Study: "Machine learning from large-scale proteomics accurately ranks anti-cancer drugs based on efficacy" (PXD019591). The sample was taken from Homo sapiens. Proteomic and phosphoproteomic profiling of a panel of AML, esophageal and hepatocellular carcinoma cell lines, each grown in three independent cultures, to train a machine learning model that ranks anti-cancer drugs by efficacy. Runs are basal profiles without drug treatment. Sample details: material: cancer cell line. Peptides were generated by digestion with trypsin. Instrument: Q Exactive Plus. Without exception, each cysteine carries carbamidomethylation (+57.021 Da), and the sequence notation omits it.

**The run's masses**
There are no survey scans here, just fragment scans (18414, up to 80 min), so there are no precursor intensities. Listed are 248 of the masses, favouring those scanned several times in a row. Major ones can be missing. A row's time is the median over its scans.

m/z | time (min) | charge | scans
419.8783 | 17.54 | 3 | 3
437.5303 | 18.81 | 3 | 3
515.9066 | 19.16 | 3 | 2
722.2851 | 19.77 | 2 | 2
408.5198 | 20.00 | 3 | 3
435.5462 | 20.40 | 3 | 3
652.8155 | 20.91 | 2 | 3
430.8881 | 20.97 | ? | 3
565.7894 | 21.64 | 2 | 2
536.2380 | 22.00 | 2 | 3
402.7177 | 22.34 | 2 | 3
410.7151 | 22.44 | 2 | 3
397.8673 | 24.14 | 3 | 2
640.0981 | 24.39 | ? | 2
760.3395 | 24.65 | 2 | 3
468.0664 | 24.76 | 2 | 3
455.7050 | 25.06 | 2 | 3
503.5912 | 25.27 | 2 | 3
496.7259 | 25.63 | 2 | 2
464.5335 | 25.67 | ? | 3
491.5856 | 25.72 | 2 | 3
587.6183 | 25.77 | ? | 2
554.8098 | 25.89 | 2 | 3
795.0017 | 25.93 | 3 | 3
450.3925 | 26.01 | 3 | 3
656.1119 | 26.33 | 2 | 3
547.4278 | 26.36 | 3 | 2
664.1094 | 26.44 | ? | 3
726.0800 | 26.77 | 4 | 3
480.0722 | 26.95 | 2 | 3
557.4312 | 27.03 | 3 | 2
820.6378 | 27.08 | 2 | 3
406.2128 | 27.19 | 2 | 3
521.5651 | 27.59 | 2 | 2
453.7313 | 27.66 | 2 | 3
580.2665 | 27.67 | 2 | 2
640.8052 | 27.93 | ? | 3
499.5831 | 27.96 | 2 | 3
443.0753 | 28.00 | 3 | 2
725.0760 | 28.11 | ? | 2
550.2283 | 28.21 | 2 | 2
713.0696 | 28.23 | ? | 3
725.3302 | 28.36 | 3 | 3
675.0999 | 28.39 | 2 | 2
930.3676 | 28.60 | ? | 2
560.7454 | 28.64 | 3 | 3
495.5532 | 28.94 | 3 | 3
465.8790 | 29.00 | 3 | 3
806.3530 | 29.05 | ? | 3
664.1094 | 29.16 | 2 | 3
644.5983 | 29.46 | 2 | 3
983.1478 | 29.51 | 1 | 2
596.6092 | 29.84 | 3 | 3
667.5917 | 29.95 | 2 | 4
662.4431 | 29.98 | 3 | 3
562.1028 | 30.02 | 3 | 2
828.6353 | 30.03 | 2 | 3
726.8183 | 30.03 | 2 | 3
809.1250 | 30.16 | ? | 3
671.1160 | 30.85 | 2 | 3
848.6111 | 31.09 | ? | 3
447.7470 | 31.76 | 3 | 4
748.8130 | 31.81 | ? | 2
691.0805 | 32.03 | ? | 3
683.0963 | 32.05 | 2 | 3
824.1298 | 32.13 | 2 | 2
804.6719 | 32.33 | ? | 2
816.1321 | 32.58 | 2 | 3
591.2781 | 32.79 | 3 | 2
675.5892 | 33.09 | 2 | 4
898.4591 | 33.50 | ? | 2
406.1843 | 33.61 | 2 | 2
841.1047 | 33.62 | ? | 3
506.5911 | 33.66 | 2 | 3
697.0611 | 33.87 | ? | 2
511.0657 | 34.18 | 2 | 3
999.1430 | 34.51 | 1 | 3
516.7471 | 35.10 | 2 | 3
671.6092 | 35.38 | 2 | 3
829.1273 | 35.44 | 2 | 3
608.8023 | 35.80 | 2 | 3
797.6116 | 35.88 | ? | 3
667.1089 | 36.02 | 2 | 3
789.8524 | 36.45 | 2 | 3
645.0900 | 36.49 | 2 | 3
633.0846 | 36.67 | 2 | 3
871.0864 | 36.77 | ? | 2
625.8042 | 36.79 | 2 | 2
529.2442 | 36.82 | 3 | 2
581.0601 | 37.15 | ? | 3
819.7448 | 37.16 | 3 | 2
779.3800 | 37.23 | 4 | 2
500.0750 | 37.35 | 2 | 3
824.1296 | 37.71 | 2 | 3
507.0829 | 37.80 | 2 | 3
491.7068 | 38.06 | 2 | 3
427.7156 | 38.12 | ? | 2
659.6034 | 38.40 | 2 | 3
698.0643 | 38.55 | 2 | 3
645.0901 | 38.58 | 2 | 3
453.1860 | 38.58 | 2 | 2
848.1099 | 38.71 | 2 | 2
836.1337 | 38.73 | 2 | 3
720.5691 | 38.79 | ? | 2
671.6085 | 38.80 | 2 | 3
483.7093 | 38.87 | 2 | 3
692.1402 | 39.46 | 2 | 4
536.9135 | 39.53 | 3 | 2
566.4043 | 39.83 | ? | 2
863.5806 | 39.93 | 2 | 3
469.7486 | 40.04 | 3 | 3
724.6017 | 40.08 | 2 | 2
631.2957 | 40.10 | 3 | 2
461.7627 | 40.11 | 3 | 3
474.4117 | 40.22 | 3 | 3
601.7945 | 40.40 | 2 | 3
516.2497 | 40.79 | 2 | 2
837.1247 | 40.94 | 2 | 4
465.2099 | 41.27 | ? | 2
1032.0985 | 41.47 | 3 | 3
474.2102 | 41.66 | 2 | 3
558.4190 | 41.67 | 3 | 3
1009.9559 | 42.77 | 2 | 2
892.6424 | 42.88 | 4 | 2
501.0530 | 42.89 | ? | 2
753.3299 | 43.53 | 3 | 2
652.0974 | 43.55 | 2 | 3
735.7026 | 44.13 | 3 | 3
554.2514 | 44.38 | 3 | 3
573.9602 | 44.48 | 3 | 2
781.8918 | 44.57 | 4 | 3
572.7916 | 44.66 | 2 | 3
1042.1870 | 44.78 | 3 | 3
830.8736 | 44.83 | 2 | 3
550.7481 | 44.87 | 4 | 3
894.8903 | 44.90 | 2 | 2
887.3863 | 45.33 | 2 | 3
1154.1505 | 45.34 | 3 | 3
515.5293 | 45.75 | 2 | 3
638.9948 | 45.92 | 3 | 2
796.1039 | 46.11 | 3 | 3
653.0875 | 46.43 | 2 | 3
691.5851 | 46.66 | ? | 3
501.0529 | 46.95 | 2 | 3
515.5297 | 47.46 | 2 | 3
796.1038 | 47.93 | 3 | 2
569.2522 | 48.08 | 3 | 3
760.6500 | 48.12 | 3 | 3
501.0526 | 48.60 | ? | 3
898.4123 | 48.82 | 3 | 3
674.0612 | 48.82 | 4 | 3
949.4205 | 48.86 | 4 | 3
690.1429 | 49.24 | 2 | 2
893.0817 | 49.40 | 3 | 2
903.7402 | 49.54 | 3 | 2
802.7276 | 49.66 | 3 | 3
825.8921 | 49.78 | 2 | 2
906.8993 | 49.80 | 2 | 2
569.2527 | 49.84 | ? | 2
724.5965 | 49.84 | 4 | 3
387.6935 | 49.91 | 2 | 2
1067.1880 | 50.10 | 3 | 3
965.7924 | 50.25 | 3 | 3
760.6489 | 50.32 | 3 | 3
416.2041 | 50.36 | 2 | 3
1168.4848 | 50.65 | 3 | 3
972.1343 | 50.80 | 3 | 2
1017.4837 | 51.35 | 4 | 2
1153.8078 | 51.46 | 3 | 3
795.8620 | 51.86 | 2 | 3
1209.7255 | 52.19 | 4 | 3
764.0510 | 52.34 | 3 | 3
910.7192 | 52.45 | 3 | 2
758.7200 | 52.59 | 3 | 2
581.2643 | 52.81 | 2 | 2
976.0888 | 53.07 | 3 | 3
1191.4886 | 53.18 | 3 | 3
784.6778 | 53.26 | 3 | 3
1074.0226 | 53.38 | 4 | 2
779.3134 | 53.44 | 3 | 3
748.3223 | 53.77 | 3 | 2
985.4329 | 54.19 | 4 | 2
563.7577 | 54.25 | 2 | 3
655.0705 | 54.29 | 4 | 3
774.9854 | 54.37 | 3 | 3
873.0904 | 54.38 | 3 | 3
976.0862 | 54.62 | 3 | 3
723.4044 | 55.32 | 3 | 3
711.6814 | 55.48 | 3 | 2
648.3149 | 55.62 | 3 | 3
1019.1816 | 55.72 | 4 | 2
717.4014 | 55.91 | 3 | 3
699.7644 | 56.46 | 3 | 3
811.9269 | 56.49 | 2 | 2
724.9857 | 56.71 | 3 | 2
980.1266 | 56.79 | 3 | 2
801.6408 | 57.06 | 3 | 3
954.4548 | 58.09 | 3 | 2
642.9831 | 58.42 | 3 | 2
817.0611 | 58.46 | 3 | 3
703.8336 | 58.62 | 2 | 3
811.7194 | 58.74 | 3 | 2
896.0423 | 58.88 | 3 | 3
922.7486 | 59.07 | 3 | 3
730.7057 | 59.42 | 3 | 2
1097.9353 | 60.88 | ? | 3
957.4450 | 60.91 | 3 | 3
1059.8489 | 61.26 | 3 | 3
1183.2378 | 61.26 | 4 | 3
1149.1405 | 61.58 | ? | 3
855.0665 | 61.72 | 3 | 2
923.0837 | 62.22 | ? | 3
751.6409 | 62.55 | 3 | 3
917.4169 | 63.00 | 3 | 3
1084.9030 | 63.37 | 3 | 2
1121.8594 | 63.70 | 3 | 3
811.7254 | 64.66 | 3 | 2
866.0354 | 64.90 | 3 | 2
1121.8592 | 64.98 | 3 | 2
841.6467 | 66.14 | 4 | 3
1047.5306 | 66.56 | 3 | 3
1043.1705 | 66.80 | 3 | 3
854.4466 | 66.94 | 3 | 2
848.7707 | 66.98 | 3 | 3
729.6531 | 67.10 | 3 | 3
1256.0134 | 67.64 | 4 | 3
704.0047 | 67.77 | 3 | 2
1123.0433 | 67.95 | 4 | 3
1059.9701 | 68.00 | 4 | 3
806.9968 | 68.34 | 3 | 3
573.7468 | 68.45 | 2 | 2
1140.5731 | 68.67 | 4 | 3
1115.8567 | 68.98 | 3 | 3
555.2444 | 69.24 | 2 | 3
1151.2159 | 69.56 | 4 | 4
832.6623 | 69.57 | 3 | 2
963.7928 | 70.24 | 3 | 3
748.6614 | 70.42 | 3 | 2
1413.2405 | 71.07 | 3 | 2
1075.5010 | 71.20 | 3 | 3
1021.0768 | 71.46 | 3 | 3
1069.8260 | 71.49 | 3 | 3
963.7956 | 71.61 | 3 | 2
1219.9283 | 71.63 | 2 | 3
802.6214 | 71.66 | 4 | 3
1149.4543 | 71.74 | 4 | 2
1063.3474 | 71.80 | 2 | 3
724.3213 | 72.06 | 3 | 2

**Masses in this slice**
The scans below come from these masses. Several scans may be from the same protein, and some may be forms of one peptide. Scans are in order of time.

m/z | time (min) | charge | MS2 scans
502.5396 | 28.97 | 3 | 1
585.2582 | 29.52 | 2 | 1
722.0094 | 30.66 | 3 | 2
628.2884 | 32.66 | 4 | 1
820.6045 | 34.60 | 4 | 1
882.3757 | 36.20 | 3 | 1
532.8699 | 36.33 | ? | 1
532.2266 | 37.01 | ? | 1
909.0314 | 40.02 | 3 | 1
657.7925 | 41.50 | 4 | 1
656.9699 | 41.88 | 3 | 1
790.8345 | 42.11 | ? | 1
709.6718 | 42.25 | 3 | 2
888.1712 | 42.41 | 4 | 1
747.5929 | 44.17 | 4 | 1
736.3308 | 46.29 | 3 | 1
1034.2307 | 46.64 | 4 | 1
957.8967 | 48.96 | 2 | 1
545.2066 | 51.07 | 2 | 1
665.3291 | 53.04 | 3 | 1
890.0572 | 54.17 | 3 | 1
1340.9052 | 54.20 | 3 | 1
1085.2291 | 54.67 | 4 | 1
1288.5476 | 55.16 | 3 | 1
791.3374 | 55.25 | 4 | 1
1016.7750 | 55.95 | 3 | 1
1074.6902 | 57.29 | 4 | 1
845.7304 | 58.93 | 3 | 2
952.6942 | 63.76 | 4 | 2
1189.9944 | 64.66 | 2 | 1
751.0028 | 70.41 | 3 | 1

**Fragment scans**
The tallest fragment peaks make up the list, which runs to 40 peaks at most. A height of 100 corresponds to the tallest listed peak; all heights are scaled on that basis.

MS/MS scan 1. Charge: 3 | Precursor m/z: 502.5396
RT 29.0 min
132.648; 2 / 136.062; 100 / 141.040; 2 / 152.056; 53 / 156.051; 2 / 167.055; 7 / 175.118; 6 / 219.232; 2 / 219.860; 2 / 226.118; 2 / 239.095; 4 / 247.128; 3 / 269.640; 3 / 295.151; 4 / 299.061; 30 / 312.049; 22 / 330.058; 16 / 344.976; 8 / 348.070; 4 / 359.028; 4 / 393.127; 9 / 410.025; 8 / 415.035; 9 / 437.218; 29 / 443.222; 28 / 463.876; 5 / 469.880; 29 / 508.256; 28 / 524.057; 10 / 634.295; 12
Proposed sequence: unassigned

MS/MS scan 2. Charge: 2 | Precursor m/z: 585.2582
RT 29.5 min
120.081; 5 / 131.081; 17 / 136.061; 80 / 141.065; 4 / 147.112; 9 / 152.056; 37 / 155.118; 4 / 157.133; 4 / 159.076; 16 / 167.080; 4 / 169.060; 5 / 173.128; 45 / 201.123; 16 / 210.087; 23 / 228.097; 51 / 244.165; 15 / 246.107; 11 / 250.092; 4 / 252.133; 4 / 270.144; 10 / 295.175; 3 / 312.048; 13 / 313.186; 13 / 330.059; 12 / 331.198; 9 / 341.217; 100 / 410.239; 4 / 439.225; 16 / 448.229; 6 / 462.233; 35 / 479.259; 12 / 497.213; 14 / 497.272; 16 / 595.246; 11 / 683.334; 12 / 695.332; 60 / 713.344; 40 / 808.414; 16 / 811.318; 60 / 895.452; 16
Proposed sequence: ASSLSESS[+79.9663]PPK (0.75) or ASSLSES[+79.9663]SPPK (0.25)
Protein: LIM domain and actin-binding protein 1 (LIMA1, Q9UHB6)
Fragment assignments, taking the likeliest candidate:
mz,ion
341.217,y(3)
811.318,y(7)
228.097,b(3)-18
173.128,internal SL-28
713.344,y(7)-98
131.081,a(2)
159.076,b(2)
497.272,y(5)-98
201.123,internal SL
244.165,y(2)
497.213,y(9)-18^2+
246.107,b(3)
595.246,y(5)
147.112,y(1)
141.065,b(2)-18
410.239,y(4)-98

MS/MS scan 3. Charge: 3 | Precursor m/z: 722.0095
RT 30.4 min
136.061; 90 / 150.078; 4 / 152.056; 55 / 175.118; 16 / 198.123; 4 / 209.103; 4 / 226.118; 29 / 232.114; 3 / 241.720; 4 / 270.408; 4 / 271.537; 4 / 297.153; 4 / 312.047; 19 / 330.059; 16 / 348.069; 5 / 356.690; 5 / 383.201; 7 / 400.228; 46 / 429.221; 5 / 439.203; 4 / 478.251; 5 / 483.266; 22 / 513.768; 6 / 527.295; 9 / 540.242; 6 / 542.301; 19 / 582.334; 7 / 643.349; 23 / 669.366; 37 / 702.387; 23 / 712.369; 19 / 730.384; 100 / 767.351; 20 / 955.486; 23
Proposed sequence: RQGSITSPQANEQSVT[+79.9663]PQR (0.99)
Protein: Serine/arginine repetitive matrix protein 2 (SRRM2, Q9UQ35)
Fragment assignments:
mz,ion
730.384,b(7)
400.228,y(3)
669.366,y(6)-98
226.118,internal PQ
955.486,b(9)
643.349,b(6)
702.387,a(7)
483.266,y(4)-98
767.351,y(6)
542.301,b(5)
712.369,b(7)-18
175.118,y(1)
383.201,y(3)-17
582.334,y(5)-98
540.242,internal PQANE
513.768,b(10)^2+
429.221,b(4)
478.251,b(9)^2+
356.690,b(7)-18^2+
297.153,internal PQA
198.123,internal PQ-28
439.203,y(7)-18^2+

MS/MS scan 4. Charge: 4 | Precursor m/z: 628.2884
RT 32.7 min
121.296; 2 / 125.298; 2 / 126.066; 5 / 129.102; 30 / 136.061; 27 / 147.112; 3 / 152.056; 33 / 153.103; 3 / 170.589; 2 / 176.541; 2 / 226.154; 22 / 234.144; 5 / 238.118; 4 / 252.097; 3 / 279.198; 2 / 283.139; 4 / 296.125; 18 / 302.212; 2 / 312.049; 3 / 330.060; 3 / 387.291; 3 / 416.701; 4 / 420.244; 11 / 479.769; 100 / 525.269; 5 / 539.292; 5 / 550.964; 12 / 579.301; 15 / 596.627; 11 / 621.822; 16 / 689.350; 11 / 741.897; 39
Proposed sequence: T[+79.9663]PDGNKS[+79.9663]PAPKPSDLRPGDVSSK (0.85) or another sequence or form (0.15)
Protein: Isoform 4 of Caldesmon (CALD1, Q05682-4) (or a close relative)
Fragment assignments:
mz,ion
479.769,y(9)^2+
741.897,y(14)^2+
129.102,y(1)-18
226.154,internal PK
296.125,b(3)-98
550.964,y(16)^3+
420.244,y(4)
689.350,y(7)
525.269,internal PKPSD
234.144,y(2)
147.112,y(1)

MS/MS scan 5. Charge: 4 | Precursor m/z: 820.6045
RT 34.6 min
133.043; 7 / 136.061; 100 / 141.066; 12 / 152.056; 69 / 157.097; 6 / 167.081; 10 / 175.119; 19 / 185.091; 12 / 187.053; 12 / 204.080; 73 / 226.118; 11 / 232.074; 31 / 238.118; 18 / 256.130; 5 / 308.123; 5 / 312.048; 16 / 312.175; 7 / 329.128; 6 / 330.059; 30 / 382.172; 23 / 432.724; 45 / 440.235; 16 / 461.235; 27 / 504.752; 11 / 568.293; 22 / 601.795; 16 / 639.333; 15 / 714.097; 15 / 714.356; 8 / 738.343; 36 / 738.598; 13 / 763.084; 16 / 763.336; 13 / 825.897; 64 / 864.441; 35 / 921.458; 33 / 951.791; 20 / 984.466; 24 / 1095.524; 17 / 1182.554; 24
Proposed sequence: CAPSAGS[+79.9663]PAAAVGRES[+79.9663]PGAAATSSSGPQAQQHR (0.55) or CAPS[+79.9663]AGS[+79.9663]PAAAVGRESPGAAATSSSGPQAQQHR (0.15) or CAPS[+79.9663]AGSPAAAVGRES[+79.9663]PGAAATSSSGPQAQQHR (0.15)
Protein: 7SK snRNA methylphosphate capping enzyme (MEPCE, Q7L2J0)
Fragment assignments, taking the likeliest candidate:
mz,ion
204.080,a(2)
825.897,y(17)^2+
432.724,y(7)^2+
864.441,y(7)
921.458,y(8)
232.074,b(2)
461.235,y(8)^2+
1182.554,y(11)
568.293,y(4)
175.119,y(1)
238.118,internal APS-18
1095.524,y(10)
440.235,y(3)
639.333,y(5)
185.091,internal PS
226.118,internal PQ
504.752,y(9)^2+
167.081,internal PS-18
312.175,y(2)
133.043,a(1)
329.128,b(3)
157.097,internal VG
256.130,internal APS

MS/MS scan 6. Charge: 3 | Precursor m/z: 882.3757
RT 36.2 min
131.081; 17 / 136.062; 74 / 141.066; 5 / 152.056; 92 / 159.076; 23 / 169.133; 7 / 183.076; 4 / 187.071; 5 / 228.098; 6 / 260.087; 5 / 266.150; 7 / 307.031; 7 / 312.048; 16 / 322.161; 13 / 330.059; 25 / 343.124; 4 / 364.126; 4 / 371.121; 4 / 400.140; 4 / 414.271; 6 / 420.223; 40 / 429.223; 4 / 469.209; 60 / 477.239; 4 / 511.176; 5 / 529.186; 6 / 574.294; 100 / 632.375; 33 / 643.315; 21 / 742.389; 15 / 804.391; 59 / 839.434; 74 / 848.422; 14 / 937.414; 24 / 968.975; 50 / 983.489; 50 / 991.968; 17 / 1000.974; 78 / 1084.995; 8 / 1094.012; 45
Proposed sequence: ASSDGEGTM[+15.9949]SRPASVDGSPVS[+79.9663]PSTNR (0.90)
Protein: Insulin receptor substrate 1 (IRS1, P35568)
Fragment assignments:
mz,ion
574.294,y(5)
1000.974,y(20)-98^2+
839.434,y(8)-98
469.209,y(8)^2+
983.489,y(10)-98
1094.012,y(22)-98^2+
420.223,y(8)-98^2+
937.414,y(8)
159.076,b(2)
643.315,y(6)-98
131.081,a(2)
742.389,y(7)-98
848.422,y(17)-98^2+
322.161,y(6)-98^2+
228.098,b(3)-18
529.186,b(6)-18
260.087,internal SDG
187.071,internal GE
141.066,b(2)-18
477.239,y(4)
343.124,b(4)-18
364.126,internal PVS[+79.9663]

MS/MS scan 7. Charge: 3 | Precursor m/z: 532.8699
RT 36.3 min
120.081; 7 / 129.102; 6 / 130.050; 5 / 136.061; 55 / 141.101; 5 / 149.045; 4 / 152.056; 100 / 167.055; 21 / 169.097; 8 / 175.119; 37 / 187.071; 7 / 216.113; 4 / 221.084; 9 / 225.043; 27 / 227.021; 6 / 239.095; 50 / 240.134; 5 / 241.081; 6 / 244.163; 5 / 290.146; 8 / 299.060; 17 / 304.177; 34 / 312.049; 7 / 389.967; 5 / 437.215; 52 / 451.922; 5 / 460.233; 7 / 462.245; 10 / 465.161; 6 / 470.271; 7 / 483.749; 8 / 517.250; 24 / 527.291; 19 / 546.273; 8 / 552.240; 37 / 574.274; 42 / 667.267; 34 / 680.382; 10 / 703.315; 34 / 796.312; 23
Proposed sequence: RFS[+79.9663]SGGEEDDFDR (0.60) or RFSS[+79.9663]GGEEDDFDR (0.40)
Protein: Actin-binding LIM protein 3 (ABLIM3, O94929)
Fragment assignments, taking the likeliest candidate:
mz,ion
437.215,y(3)
574.274,b(6)-98
175.119,y(1)
552.240,y(4)
703.315,b(7)-98
667.267,y(5)
304.177,b(2)
517.250,b(5)-98
796.312,y(6)
290.146,y(2)
187.071,internal GE
460.233,b(4)-98
120.081,imm. F

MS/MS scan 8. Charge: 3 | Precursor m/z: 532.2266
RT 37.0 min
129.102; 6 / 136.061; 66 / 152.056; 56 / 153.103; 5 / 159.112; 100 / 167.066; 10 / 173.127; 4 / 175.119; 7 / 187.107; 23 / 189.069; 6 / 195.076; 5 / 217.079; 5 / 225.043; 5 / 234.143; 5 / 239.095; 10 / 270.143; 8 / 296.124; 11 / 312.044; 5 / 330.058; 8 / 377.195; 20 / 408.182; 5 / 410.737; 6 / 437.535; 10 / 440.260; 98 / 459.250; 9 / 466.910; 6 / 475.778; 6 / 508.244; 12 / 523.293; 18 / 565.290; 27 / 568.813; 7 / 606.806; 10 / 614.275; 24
Proposed sequence: SVT[+79.9663]PDSLGHT[+79.9663]PPAR (0.90)
Protein: Insulin receptor substrate 1 (IRS1, P35568)
Fragment assignments:
mz,ion
159.112,a(2)
440.260,y(4)
565.290,y(11)-98^2+
614.275,y(11)^2+
187.107,b(2)
523.293,y(5)-98
508.244,y(9)^2+
459.250,y(9)-98^2+
270.143,b(3)-98
175.119,y(1)
408.182,y(7)^2+

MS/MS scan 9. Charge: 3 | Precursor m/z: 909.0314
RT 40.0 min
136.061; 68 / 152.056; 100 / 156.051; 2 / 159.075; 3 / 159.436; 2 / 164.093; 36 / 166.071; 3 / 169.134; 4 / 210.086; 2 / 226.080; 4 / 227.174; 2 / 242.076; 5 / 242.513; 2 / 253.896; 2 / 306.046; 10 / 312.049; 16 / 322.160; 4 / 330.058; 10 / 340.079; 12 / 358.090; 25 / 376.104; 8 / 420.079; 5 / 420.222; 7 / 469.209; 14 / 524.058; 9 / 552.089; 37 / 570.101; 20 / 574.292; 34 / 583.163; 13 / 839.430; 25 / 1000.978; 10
Proposed sequence: ASS[+79.9663]DGEGTM[+15.9949]SRPASVDGSPVS[+79.9663]PSTNR (0.45) or AS[+79.9663]SDGEGTM[+15.9949]SRPASVDGSPVS[+79.9663]PSTNR (0.05) or another sequence or form (0.50)
Protein: Insulin receptor substrate 1 (IRS1, P35568), if the peptide is right
Fragment assignments, taking the likeliest candidate:
mz,ion
574.292,y(5)
839.430,y(8)-98
469.209,y(8)^2+
1000.978,y(20)-98^2+
420.222,y(8)-98^2+
322.160,y(6)-98^2+
159.075,b(2)

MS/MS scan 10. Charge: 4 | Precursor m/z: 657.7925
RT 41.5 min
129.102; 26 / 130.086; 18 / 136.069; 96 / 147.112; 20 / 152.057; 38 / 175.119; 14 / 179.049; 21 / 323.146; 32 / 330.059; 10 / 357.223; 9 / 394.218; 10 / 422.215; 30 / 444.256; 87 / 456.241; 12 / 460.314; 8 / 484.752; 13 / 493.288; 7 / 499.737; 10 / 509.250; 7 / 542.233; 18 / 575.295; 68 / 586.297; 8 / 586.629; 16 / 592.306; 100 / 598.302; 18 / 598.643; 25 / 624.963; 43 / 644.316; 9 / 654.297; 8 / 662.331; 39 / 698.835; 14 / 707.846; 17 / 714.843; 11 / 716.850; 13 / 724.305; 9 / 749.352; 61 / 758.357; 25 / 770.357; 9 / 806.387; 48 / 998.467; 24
Proposed sequence: ANHVSYKPTMTTTYEGSSMSLS[+79.9663]R (0.80) or ANHVSYKPTMTTTYEGSSMS[+79.9663]LSR (0.20)
Protein: Protein bicaudal C homolog 1 (BICC1, Q9H694)
Fragment assignments, taking the likeliest candidate:
mz,ion
444.256,y(4)-98
575.295,y(5)-98
806.387,y(8)-98
662.331,y(6)-98
323.146,b(3)
422.215,b(4)
542.233,y(4)
707.846,b(13)-18^2+
175.119,y(1)
716.850,b(13)^2+
394.218,a(4)
357.223,y(3)-98
654.297,b(6)-18
509.250,b(5)

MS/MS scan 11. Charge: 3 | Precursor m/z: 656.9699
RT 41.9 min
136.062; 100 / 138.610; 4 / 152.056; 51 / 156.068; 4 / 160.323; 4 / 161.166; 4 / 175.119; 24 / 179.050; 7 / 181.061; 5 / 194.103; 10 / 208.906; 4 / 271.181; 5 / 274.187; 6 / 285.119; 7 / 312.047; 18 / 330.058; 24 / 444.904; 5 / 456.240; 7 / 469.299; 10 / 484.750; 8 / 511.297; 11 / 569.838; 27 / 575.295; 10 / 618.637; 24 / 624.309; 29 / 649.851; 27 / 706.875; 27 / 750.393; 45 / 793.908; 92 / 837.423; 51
Proposed sequence: S[+79.9663]QSSSNCSNPISVPLRR (0.98)
Protein: Insulin receptor substrate 1 (IRS1, P35568)
Fragment assignments:
mz,ion
793.908,y(14)^2+
837.423,y(15)^2+
750.393,y(13)^2+
624.309,parent-98^3+
649.851,y(11)^2+
569.838,y(10)^2+
706.875,y(12)^2+
175.119,y(1)
469.299,y(8)^2+
285.119,b(3)-98
271.181,y(4)^2+

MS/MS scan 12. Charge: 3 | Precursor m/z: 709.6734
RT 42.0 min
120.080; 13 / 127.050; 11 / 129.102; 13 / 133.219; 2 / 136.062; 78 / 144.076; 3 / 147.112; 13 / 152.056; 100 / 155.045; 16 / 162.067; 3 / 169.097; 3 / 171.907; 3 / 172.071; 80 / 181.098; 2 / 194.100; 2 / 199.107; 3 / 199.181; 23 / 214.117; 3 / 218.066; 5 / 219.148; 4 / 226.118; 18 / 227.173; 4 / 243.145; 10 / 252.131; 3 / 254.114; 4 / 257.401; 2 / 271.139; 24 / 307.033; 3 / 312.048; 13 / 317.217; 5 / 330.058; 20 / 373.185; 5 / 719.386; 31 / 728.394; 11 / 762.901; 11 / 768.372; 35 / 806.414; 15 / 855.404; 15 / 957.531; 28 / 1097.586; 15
Proposed sequence: GNVFSSPTAAGT[+79.9663]PNKETAGLK (0.85) or another sequence or form (0.15)
Protein: Isoform 4 of Caldesmon (CALD1, Q05682-4) (or a close relative)
Fragment assignments:
mz,ion
172.071,b(2)
768.372,y(15)^2+
719.386,y(15)-98^2+
957.531,y(9)
271.139,b(3)
155.045,b(2)-17
855.404,y(17)^2+
806.414,y(17)-98^2+
1097.586,y(11)-98
120.080,imm. F
129.102,y(1)-18
147.112,y(1)
762.901,y(16)-98^2+
243.145,a(3)
317.217,y(3)
254.114,b(3)-17
144.076,a(2)
214.117,internal NV
199.107,internal PT
181.098,internal PT-18

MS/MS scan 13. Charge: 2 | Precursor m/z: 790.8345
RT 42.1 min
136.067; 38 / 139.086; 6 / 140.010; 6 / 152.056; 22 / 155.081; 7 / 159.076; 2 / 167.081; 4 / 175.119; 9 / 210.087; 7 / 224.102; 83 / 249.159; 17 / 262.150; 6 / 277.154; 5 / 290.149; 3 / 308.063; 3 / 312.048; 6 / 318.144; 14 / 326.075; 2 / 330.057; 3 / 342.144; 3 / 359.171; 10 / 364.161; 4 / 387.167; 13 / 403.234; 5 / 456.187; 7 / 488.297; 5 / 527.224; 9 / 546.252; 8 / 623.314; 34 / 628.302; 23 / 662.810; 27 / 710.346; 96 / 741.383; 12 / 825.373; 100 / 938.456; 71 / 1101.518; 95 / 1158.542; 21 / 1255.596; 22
Proposed sequence: ASS[+79.9663]PGYIDSPTYSR (0.99)
Protein: Actin-binding LIM protein 3 (ABLIM3, O94929)
Fragment assignments:
mz,ion
825.373,y(7)
710.346,y(6)
1101.518,y(9)
938.456,y(8)
623.314,y(5)
662.810,y(12)-98^2+
628.302,y(11)^2+
1255.596,y(11)
1158.542,y(10)
249.159,internal YI-28
318.144,internal PGY
175.119,y(1)
546.252,internal PGYID
155.081,internal PG
262.150,y(2)
277.154,internal YI
308.063,b(3)-18
326.075,b(3)
159.076,b(2)

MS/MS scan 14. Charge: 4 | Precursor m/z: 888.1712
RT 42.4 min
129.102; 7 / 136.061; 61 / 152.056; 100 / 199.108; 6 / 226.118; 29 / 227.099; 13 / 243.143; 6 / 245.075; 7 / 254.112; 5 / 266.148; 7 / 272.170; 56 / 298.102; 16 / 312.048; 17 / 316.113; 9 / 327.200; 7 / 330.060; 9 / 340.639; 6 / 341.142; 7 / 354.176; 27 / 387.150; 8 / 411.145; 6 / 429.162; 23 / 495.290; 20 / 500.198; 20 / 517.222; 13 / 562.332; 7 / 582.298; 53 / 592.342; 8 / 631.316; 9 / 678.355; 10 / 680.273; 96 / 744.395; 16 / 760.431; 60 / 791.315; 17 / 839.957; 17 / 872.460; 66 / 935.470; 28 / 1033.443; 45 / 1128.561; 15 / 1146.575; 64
Proposed sequence: EDAAPTKPAPPAPPPPQNLQPESDAPQQPGSS[+79.9663]PR (0.50) or EDAAPTKPAPPAPPPPQNLQPESDAPQQPGS[+79.9663]SPR (0.10) or another sequence or form (0.40)
Protein: Nuclear receptor corepressor 2 (NCOR2, Q9Y618), if the peptide is right
Fragment assignments, taking the likeliest candidate:
mz,ion
680.273,y(6)
1146.575,b(12)
272.170,y(2)
582.298,y(6)-98
1033.443,y(9)
226.118,internal PQ
935.470,y(9)-98
354.176,internal PQQ
429.162,internal PESD
495.290,internal PTKPA
500.198,internal PESDA
298.102,b(3)-18
1128.561,b(12)-18
227.099,internal PE
517.222,y(9)^2+
678.355,internal PPQNLQ
631.316,internal PPPPQN
316.113,b(3)
592.342,internal PTKPAP
387.150,b(4)
327.200,internal PTK
245.075,b(2)
266.148,internal PAP
199.108,internal PT
340.639,y(6)^2+

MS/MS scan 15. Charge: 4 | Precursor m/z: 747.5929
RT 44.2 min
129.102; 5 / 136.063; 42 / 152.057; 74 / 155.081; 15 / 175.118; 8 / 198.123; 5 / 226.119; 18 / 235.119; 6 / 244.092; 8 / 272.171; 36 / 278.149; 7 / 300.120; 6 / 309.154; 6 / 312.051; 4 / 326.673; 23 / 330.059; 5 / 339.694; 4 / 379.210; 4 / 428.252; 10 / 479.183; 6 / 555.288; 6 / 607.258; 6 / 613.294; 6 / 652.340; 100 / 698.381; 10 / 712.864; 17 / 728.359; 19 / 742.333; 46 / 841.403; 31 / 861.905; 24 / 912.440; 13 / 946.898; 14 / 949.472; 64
Proposed sequence: [+42.0106]-ADANKAEVPGATGGDS[+79.9663]PHLQPAEPPGEPR (0.85) or another sequence or form (0.15)
Protein: Myelin expression factor 2 (MYEF2, Q9P2K5)
Fragment assignments:
mz,ion
652.340,y(6)
949.472,y(9)
742.333,b(7)
272.171,y(2)
841.403,b(8)
861.905,y(17)-98^2+
326.673,y(6)^2+
226.119,internal QP
712.864,y(13)^2+
155.081,internal PG
946.898,b(19)-18^2+
912.440,y(18)-98^2+
428.252,internal KAEV
175.118,y(1)
278.149,y(5)^2+
613.294,b(6)
300.120,b(3)
235.119,internal PH
555.288,y(5)
198.123,internal QP-28
379.210,internal HLQ

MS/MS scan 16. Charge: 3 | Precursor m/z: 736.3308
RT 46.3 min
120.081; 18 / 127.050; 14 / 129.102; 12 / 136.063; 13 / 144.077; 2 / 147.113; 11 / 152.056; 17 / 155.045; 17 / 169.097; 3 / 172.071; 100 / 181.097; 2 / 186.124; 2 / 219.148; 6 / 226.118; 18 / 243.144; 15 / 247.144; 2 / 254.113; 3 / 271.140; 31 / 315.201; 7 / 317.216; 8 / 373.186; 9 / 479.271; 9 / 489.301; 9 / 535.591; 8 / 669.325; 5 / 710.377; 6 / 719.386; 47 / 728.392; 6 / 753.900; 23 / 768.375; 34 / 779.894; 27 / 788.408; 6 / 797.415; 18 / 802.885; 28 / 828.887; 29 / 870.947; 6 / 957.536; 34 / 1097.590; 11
Relative to scan 12, this peptide measures about 79.97 Da heavier. Shared peaks include that scan's b(2), b(3), y(1), y(3), y(9) and y(15)^2+.
Proposed sequence: GNVFSS[+79.9663]PTAAGT[+79.9663]PNKETAGLK (0.90)
Protein: Isoform 4 of Caldesmon (CALD1, Q05682-4) (or a close relative)
Fragment assignments:
mz,ion
172.071,b(2)
719.386,y(15)-98^2+
957.536,y(9)
768.375,y(15)^2+
271.140,b(3)
802.885,y(16)-98^2+
120.081,imm. F
155.045,b(2)-17
243.144,a(3)
129.102,y(1)-18
1097.590,y(11)-98
147.113,y(1)
479.271,y(9)^2+
489.301,y(5)
317.216,y(3)
219.148,internal VF-28
669.325,y(13)^2+
254.113,b(3)-17
144.077,a(2)
247.144,internal VF

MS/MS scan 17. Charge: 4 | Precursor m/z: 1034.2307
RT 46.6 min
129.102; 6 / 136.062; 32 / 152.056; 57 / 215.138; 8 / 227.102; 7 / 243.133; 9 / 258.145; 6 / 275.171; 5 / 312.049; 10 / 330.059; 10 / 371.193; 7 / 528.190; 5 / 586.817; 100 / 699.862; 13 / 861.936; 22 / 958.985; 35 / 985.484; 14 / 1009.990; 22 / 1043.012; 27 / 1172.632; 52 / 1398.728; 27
Proposed sequence: LEQPEEDKYS[+79.9663]KPTAPAPSAPPS[+79.9663]PSAPEPPKADLFEQK (0.15) or LEQPEEDKY[+79.9663]SKPTAPAPSAPPS[+79.9663]PSAPEPPKADLFEQK (0.10) or LEQPEEDKYSKPT[+79.9663]APAPSAPPS[+79.9663]PSAPEPPKADLFEQK (0.10) or LEQPEEDKYSKPTAPAPS[+79.9663]APPS[+79.9663]PSAPEPPKADLFEQK (0.10) or another sequence or form (0.55)
Protein: Protein AF-17 (MLLT6, P55198), if the peptide is right
Fragment assignments, taking the likeliest candidate:
mz,ion
586.817,y(10)^2+
1172.632,y(10)
958.985,y(18)-98^2+
1398.728,y(12)
861.936,y(16)-98^2+
699.862,y(12)^2+
243.133,b(2)
215.138,a(2)
371.193,b(3)
227.102,internal PE
258.145,y(2)-17
129.102,y(1)-18
275.171,y(2)

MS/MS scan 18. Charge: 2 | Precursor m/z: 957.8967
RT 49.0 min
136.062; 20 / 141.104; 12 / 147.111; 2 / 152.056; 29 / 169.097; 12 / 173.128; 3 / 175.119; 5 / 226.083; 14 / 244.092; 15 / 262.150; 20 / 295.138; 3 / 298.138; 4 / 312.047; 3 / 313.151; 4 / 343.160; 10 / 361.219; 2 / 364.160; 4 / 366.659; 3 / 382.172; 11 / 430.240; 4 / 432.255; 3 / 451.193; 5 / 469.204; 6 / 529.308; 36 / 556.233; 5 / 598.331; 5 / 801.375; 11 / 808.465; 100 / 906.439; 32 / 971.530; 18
Proposed sequence: SSS[+79.9663]VGSSSSYPIS[+79.9663]PAVSR (0.25) or SSSVGSS[+79.9663]SSYPIS[+79.9663]PAVSR (0.20) or SSSVGS[+79.9663]SSSYPIS[+79.9663]PAVSR (0.15) or SS[+79.9663]SVGSSSSYPIS[+79.9663]PAVSR (0.15) or another sequence or form (0.25)
Protein: Plectin (PLEC, Q15149), if the peptide is right
Fragment assignments, taking the likeliest candidate:
mz,ion
808.465,y(8)-98
529.308,y(5)
906.439,y(8)
262.150,y(2)
971.530,y(9)-98
244.092,b(3)-98
169.097,internal PA
343.160,b(4)-98
598.331,y(6)-98
175.119,y(1)
432.255,y(4)
361.219,y(3)

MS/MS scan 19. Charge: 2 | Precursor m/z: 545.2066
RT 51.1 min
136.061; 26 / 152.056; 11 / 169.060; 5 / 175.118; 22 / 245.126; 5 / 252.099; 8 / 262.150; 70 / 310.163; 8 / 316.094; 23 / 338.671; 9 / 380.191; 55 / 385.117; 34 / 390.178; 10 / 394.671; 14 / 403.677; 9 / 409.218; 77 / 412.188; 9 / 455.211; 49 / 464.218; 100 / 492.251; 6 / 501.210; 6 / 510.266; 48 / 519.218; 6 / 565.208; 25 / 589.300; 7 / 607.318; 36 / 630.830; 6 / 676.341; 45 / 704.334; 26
Proposed sequence: [-17.0265]-QGM[+15.9949]S[+79.9663]PTFSR (0.99)
Protein: Actin-binding LIM protein 3 (ABLIM3, O94929)
Fragment assignments:
mz,ion
409.218,y(3)
262.150,y(2)
510.266,y(4)
676.341,y(6)-98
607.318,y(5)
385.117,b(4)-98
316.094,b(3)
175.118,y(1)
412.188,y(7)-98^2+
338.671,y(6)-98^2+
252.099,b(3)-64
492.251,y(4)-18
169.060,b(2)
245.126,y(2)-17

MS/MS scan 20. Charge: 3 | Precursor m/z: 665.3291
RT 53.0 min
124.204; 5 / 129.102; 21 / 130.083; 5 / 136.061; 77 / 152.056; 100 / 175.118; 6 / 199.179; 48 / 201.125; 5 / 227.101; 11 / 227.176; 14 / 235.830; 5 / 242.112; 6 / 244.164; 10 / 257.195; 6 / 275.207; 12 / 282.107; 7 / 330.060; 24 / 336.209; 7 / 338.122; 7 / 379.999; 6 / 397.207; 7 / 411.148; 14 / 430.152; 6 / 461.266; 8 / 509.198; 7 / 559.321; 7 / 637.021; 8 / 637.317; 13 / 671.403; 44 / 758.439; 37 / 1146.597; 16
Proposed sequence: LLS[+79.9663]DPELSATESPLADKK (0.90)
Protein: Protein bicaudal C homolog 1 (BICC1, Q9H694)
Fragment assignments:
mz,ion
199.179,a(2)
671.403,y(6)
758.439,y(7)
129.102,y(1)-18
1146.597,y(11)
227.176,b(2)
637.317,b(6)-98
275.207,y(2)
461.266,y(4)
397.207,internal PLAD
336.209,y(6)^2+
509.198,b(4)
257.195,y(2)-18

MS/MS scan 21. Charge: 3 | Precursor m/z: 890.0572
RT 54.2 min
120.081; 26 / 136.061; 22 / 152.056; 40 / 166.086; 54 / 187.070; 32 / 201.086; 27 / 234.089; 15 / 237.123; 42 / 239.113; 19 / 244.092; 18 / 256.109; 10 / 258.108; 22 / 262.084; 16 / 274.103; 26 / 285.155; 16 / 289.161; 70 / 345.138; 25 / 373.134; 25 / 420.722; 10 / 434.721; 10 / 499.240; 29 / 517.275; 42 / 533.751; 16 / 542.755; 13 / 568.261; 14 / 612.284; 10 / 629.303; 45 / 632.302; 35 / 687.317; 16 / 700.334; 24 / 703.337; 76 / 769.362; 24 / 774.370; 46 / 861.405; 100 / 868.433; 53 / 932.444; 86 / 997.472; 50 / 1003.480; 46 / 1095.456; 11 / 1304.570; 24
Proposed sequence: CTPGTGLGTS[+79.9663]PALAGDEAASAADLDNR (0.75) or CTPGTGLGT[+79.9663]SPALAGDEAASAADLDNR (0.10) or another sequence or form (0.15)
Protein: Insulin receptor substrate 1 (IRS1, P35568)
Fragment assignments, taking the likeliest candidate:
mz,ion
861.405,y(8)
932.444,y(9)
703.337,y(6)
289.161,y(2)
774.370,y(7)
1003.480,y(10)
517.275,y(4)
632.302,y(5)
187.070,internal AD
201.086,internal EA
345.138,internal SAAD
373.134,internal AGDE
1304.570,y(13)
258.108,internal AAD
244.092,internal AGD
687.317,b(7)
262.084,b(2)
234.089,a(2)

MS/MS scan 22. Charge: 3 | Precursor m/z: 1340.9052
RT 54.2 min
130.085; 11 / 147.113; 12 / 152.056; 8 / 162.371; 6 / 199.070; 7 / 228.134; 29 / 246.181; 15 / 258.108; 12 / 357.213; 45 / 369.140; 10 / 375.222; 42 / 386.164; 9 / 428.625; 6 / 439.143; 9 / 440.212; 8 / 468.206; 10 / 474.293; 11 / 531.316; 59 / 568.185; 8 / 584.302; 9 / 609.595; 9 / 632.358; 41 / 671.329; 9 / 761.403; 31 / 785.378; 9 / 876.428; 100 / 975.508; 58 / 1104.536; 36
Proposed sequence: VQGEAVSNIQENTQT[+79.9663]PTVQEES[+79.9663]EEEEVDETGVEVK (0.40) or VQGEAVSNIQENTQT[+79.9663]PT[+79.9663]VQEESEEEEVDETGVEVK (0.15) or VQGEAVSNIQENT[+79.9663]QT[+79.9663]PTVQEESEEEEVDETGVEVK (0.10) or VQGEAVSNIQENT[+79.9663]QTPTVQEES[+79.9663]EEEEVDETGVEVK (0.05) or another sequence or form (0.30)
Protein: Nascent polypeptide-associated complex subunit alpha (NACA, Q13765), if the peptide is right
Fragment assignments, taking the likeliest candidate:
mz,ion
876.428,y(8)
531.316,y(5)
975.508,y(9)
357.213,y(3)-18
375.222,y(3)
632.358,y(6)
1104.536,y(10)
761.403,y(7)
228.134,b(2)
246.181,y(2)
147.113,y(1)
258.108,internal QE
474.293,y(4)
130.085,y(1)-17
468.206,b(5)-17
386.164,internal QGEA
584.302,b(6)
785.378,b(8)
671.329,b(7)

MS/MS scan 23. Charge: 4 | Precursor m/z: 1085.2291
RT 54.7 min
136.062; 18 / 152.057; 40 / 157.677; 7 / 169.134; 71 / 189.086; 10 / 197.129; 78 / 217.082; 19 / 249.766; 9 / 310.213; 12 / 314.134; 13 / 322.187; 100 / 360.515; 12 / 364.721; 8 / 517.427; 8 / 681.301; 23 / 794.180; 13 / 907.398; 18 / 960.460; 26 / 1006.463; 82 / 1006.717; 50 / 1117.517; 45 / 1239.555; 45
Proposed sequence: SEPVINNDNPLES[+79.9663]NDEKEGQEATCSRPQIVPEPM[+15.9949]DFR (0.60) or another sequence or form (0.40)
Protein: Nuclear autoantigen Sp-100 (SP100, P23497), if the peptide is right
Fragment assignments:
mz,ion
322.187,y(2)
1006.463,y(8)
197.129,internal PV
169.134,internal PV-28
1117.517,y(19)^2+
960.460,y(16)^2+
681.301,y(5)
217.082,b(2)
907.398,y(7)
314.134,b(3)
310.213,internal PVI
189.086,a(2)

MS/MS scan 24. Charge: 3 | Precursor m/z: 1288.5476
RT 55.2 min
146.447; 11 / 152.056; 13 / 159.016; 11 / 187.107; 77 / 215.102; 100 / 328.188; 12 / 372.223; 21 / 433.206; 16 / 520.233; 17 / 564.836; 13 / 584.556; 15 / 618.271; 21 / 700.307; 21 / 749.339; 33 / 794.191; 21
Proposed sequence: DVISNTSDVIGTCEAADVAQKVDEDS[+79.9663]AEDTQSNDGK (0.20) or DVISNTS[+79.9663]DVIGTCEAADVAQKVDEDSAEDTQSNDGK (0.15) or DVISNTSDVIGT[+79.9663]CEAADVAQKVDEDSAEDTQSNDGK (0.10) or DVISNT[+79.9663]SDVIGTCEAADVAQKVDEDSAEDTQSNDGK (0.10) or another sequence or form (0.45)
Protein: STE20-like serine/threonine-protein kinase (SLK, Q9H2G2), if the peptide is right
Fragment assignments, taking the likeliest candidate:
mz,ion
215.102,b(2)
187.107,a(2)
749.339,y(7)
700.307,b(7)-17
520.233,y(5)
433.206,y(4)
328.188,b(3)

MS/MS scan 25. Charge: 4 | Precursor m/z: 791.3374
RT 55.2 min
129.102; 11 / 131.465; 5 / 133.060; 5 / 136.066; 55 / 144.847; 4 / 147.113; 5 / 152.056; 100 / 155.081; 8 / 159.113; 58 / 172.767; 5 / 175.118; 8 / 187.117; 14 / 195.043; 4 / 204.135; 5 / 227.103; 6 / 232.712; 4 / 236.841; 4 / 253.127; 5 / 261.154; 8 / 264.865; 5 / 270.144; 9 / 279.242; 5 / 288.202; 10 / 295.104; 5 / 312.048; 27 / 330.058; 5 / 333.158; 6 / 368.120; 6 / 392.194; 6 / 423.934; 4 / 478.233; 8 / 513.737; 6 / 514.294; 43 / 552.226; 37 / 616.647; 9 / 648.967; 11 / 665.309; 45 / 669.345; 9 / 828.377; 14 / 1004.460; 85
Proposed sequence: SVT[+79.9663]PDSLGHT[+79.9663]PPARGEEELSNYICMGGK (0.25) or S[+79.9663]VTPDSLGHT[+79.9663]PPARGEEELSNYICMGGK (0.20) or SVT[+79.9663]PDS[+79.9663]LGHTPPARGEEELSNYICMGGK (0.15) or S[+79.9663]VTPDS[+79.9663]LGHTPPARGEEELSNYICMGGK (0.15) or another sequence or form (0.25)
Protein: Insulin receptor substrate 1 (IRS1, P35568), if the peptide is right
Fragment assignments, taking the likeliest candidate:
mz,ion
1004.460,y(18)^2+
159.113,a(2)
665.309,y(6)
552.226,y(5)
828.377,y(7)
129.102,y(1)-18
270.144,b(3)-98
261.154,y(3)
368.120,b(3)
392.194,y(4)
333.158,y(6)^2+
204.135,y(2)
147.113,y(1)

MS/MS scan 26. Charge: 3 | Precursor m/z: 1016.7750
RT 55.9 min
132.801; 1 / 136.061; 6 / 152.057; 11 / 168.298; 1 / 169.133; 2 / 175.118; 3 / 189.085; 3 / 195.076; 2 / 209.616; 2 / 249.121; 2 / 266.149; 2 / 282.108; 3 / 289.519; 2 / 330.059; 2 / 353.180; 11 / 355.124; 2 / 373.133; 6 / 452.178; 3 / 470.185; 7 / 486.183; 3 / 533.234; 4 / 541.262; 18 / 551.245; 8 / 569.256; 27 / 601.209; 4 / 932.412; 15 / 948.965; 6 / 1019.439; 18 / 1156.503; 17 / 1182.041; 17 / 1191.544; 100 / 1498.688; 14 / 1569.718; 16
Proposed sequence: STDS[+79.9663]PVPGSEDDLVAGATLHSPEWSEER (0.85) or another sequence or form (0.15)
Protein: Protein bicaudal C homolog 1 (BICC1, Q9H694)
Fragment assignments:
mz,ion
1191.544,y(22)^2+
569.256,b(6)-98
1019.439,y(8)
1156.503,y(9)
1569.718,y(14)
932.412,y(7)
1498.688,y(13)
470.185,b(5)-98
373.133,b(4)-98
948.965,y(17)^2+
601.209,internal PGSEDD
486.183,internal PGSED
175.118,y(1)
189.085,b(2)

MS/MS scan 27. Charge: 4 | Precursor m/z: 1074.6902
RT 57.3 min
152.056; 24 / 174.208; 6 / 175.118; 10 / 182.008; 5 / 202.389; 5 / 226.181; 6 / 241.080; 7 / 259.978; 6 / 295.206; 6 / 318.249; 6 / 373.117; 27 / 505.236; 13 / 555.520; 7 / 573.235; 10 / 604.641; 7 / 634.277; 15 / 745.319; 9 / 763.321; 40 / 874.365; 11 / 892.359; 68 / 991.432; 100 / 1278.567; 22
Proposed sequence: LSSSEETESTQCCPGSPVAQTES[+79.9663]PCDLSSIVEEENTDR (0.15) or LSSSEETESTQCCPGS[+79.9663]PVAQTESPCDLSSIVEEENTDR (0.15) or another sequence or form (0.70)
Protein: A-kinase anchor protein 13 (AKAP13, Q12802), if the peptide is right
Fragment assignments, taking the likeliest candidate:
mz,ion
991.432,y(8)
892.359,y(7)
763.321,y(6)
373.117,internal PCD
1278.567,y(11)
634.277,y(5)
505.236,y(4)
175.118,y(1)
573.235,internal PCDLS
745.319,y(6)-18

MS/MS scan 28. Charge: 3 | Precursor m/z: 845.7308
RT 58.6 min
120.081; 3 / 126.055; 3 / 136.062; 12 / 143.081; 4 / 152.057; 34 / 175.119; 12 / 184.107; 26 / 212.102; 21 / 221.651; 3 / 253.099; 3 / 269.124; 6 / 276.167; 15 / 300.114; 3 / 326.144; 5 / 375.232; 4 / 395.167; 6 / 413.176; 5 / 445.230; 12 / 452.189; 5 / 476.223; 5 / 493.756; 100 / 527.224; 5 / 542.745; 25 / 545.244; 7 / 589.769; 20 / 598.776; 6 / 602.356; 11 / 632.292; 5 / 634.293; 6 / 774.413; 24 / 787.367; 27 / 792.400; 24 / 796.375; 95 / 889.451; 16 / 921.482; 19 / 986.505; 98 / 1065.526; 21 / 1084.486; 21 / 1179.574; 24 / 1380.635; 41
Proposed sequence: VSSSSGTTPFSSAAALPPGSYAS[+79.9663]LGR (0.45) or VSSSSGTTPFSSAAALPPGS[+79.9663]YASLGR (0.15) or another sequence or form (0.40)
Protein: CLIP-associating protein 1 (CLASP1, Q7Z460), if the peptide is right
Fragment assignments, taking the likeliest candidate:
mz,ion
493.756,y(10)-98^2+
986.505,y(10)-98
542.745,y(10)^2+
1179.574,y(11)-18
792.400,y(8)-98
1084.486,y(10)
889.451,y(9)-98
175.119,y(1)
445.230,y(9)-98^2+
143.081,internal AA
120.081,imm. F

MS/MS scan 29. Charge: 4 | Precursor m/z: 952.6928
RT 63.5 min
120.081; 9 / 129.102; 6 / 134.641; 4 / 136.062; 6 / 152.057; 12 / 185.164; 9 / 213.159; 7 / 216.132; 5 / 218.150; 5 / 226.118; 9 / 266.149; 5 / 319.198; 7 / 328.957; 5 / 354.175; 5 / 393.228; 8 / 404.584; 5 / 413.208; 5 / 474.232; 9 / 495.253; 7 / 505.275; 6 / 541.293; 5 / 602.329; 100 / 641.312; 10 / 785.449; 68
Proposed sequence: none found

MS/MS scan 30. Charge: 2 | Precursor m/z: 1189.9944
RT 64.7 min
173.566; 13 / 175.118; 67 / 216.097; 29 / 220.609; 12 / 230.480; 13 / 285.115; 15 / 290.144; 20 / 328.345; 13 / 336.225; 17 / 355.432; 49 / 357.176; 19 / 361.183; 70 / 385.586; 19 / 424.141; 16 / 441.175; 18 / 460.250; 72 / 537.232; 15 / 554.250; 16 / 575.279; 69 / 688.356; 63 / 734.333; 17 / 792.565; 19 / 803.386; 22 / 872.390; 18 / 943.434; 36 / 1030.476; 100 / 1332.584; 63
Proposed sequence: SQSSSLLDMGNMSAS[+79.9663]DLDVADR (0.85) or SQSSSLLDMGNMS[+79.9663]ASDLDVADR (0.10)
Protein: Isoform 2 of Exocyst complex component 1 (EXOC1, Q9NV70-2) (or a close relative)
Fragment assignments, taking the likeliest candidate:
mz,ion
1030.476,y(10)-98
460.250,y(4)
361.183,y(3)
575.279,y(5)
175.118,y(1)
1332.584,y(13)-98
688.356,y(6)
943.434,y(9)-98
216.097,b(2)
803.386,y(7)
290.144,y(2)
285.115,b(3)-18

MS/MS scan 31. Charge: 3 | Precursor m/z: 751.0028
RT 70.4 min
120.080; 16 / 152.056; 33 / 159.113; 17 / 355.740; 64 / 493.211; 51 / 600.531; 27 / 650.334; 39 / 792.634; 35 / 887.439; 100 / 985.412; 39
Proposed sequence: SVLCST[+79.9663]PTINIPAS[+79.9663]PFMQK (0.25) or S[+79.9663]VLCSTPTINIPAS[+79.9663]PFMQK (0.15) or SVLCS[+79.9663]TPTINIPAS[+79.9663]PFMQK (0.10) or SVLCSTPT[+79.9663]INIPAS[+79.9663]PFMQK (0.10) or another sequence or form (0.40)
Protein: Lymphokine-activated killer T-cell-originated protein kinase (PBK, Q96KB5), if the peptide is right
Fragment assignments, taking the likeliest candidate:
mz,ion
887.439,y(8)-98
493.211,y(8)^2+
985.412,y(8)
650.334,y(5)
159.113,a(2)
120.080,imm. F

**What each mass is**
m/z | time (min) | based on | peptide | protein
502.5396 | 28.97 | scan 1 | unknown | -
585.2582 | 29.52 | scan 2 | ASSLSESS[+79.9663]PPK (site uncertain) | LIMA1
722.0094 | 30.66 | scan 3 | RQGSITSPQANEQSVT[+79.9663]PQR | SRRM2
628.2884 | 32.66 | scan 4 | T[+79.9663]PDGNKS[+79.9663]PAPKPSDLRPGDVSSK | CALD1 (or a close relative)
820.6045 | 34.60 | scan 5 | CAPSAGS[+79.9663]PAAAVGRES[+79.9663]PGAAATSSSGPQAQQHR (site uncertain) | MEPCE
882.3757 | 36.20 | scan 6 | ASSDGEGTM[+15.9949]SRPASVDGSPVS[+79.9663]PSTNR | IRS1
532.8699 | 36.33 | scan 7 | RFS[+79.9663]SGGEEDDFDR (site uncertain) | ABLIM3
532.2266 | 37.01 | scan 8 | SVT[+79.9663]PDSLGHT[+79.9663]PPAR | IRS1
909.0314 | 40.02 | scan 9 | ASS[+79.9663]DGEGTM[+15.9949]SRPASVDGSPVS[+79.9663]PSTNR (only a guess) | IRS1, if the peptide is right
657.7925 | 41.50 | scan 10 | ANHVSYKPTMTTTYEGSSMSLS[+79.9663]R (site uncertain) | BICC1
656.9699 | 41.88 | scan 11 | S[+79.9663]QSSSNCSNPISVPLRR | IRS1
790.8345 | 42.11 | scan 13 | ASS[+79.9663]PGYIDSPTYSR | ABLIM3
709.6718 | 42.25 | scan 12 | GNVFSSPTAAGT[+79.9663]PNKETAGLK | CALD1 (or a close relative)
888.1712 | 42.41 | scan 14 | EDAAPTKPAPPAPPPPQNLQPESDAPQQPGSS[+79.9663]PR (uncertain) | NCOR2, if the peptide is right
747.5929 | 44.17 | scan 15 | [+42.0106]-ADANKAEVPGATGGDS[+79.9663]PHLQPAEPPGEPR | MYEF2
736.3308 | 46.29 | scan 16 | GNVFSS[+79.9663]PTAAGT[+79.9663]PNKETAGLK | CALD1 (or a close relative)
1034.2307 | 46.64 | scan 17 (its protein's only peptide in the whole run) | LEQPEEDKYS[+79.9663]KPTAPAPSAPPS[+79.9663]PSAPEPPKADLFEQK (only a guess) | MLLT6, if the peptide is right (rests on one peptide)
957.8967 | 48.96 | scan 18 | SSS[+79.9663]VGSSSSYPIS[+79.9663]PAVSR (only a guess) | PLEC, if the peptide is right
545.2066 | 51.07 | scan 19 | [-17.0265]-QGM[+15.9949]S[+79.9663]PTFSR | ABLIM3
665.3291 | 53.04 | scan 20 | LLS[+79.9663]DPELSATESPLADKK | BICC1
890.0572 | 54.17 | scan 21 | CTPGTGLGTS[+79.9663]PALAGDEAASAADLDNR (site uncertain) | IRS1
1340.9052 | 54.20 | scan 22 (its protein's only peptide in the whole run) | VQGEAVSNIQENTQT[+79.9663]PTVQEES[+79.9663]EEEEVDETGVEVK (only a guess) | NACA, if the peptide is right (rests on one peptide)
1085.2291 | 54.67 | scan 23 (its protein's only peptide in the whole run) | SEPVINNDNPLES[+79.9663]NDEKEGQEATCSRPQIVPEPM[+15.9949]DFR (uncertain) | SP100, if the peptide is right (rests on one peptide)
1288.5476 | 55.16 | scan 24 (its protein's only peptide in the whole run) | DVISNTSDVIGTCEAADVAQKVDEDS[+79.9663]AEDTQSNDGK (only a guess) | SLK, if the peptide is right (rests on one peptide)
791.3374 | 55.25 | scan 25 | SVT[+79.9663]PDSLGHT[+79.9663]PPARGEEELSNYICMGGK (only a guess) | IRS1, if the peptide is right
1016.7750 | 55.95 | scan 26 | STDS[+79.9663]PVPGSEDDLVAGATLHSPEWSEER | BICC1
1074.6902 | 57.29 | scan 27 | LSSSEETESTQCCPGSPVAQTES[+79.9663]PCDLSSIVEEENTDR (only a guess) | AKAP13, if the peptide is right
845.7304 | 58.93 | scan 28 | VSSSSGTTPFSSAAALPPGSYAS[+79.9663]LGR (only a guess) | CLASP1, if the peptide is right
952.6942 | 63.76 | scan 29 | unknown | -
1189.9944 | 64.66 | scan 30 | SQSSSLLDMGNMSAS[+79.9663]DLDVADR (site uncertain) | EXOC1 (or a close relative)
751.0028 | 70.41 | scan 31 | SVLCST[+79.9663]PTINIPAS[+79.9663]PFMQK (only a guess) | PBK, if the peptide is right

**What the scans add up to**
- Scans 4, 12 and 16: 2 peptides of Isoform 4 of Caldesmon (CALD1, Q05682-4). These scans cover residues 464-484 and 498-520 of its 538 residues. Each could also come from a close relative.
- Scans 6, 8, 11 and 21: 4 peptides of Insulin receptor substrate 1 (IRS1, P35568). These scans cover residues 270-286, 328-353, 444-457 and 494-520 of its 1242 residues. Scans 9 and 25 may belong here too.
- Scans 7, 13 and 19: 3 peptides of Actin-binding LIM protein 3 (ABLIM3, O94929). These scans cover residues 371-393 and 501-513 of its 683 residues.
- Scans 10, 20 and 26: 3 peptides of Protein bicaudal C homolog 1 (BICC1, Q9H694). These scans cover residues 23-50, 677-694 and 778-800 of its 974 residues.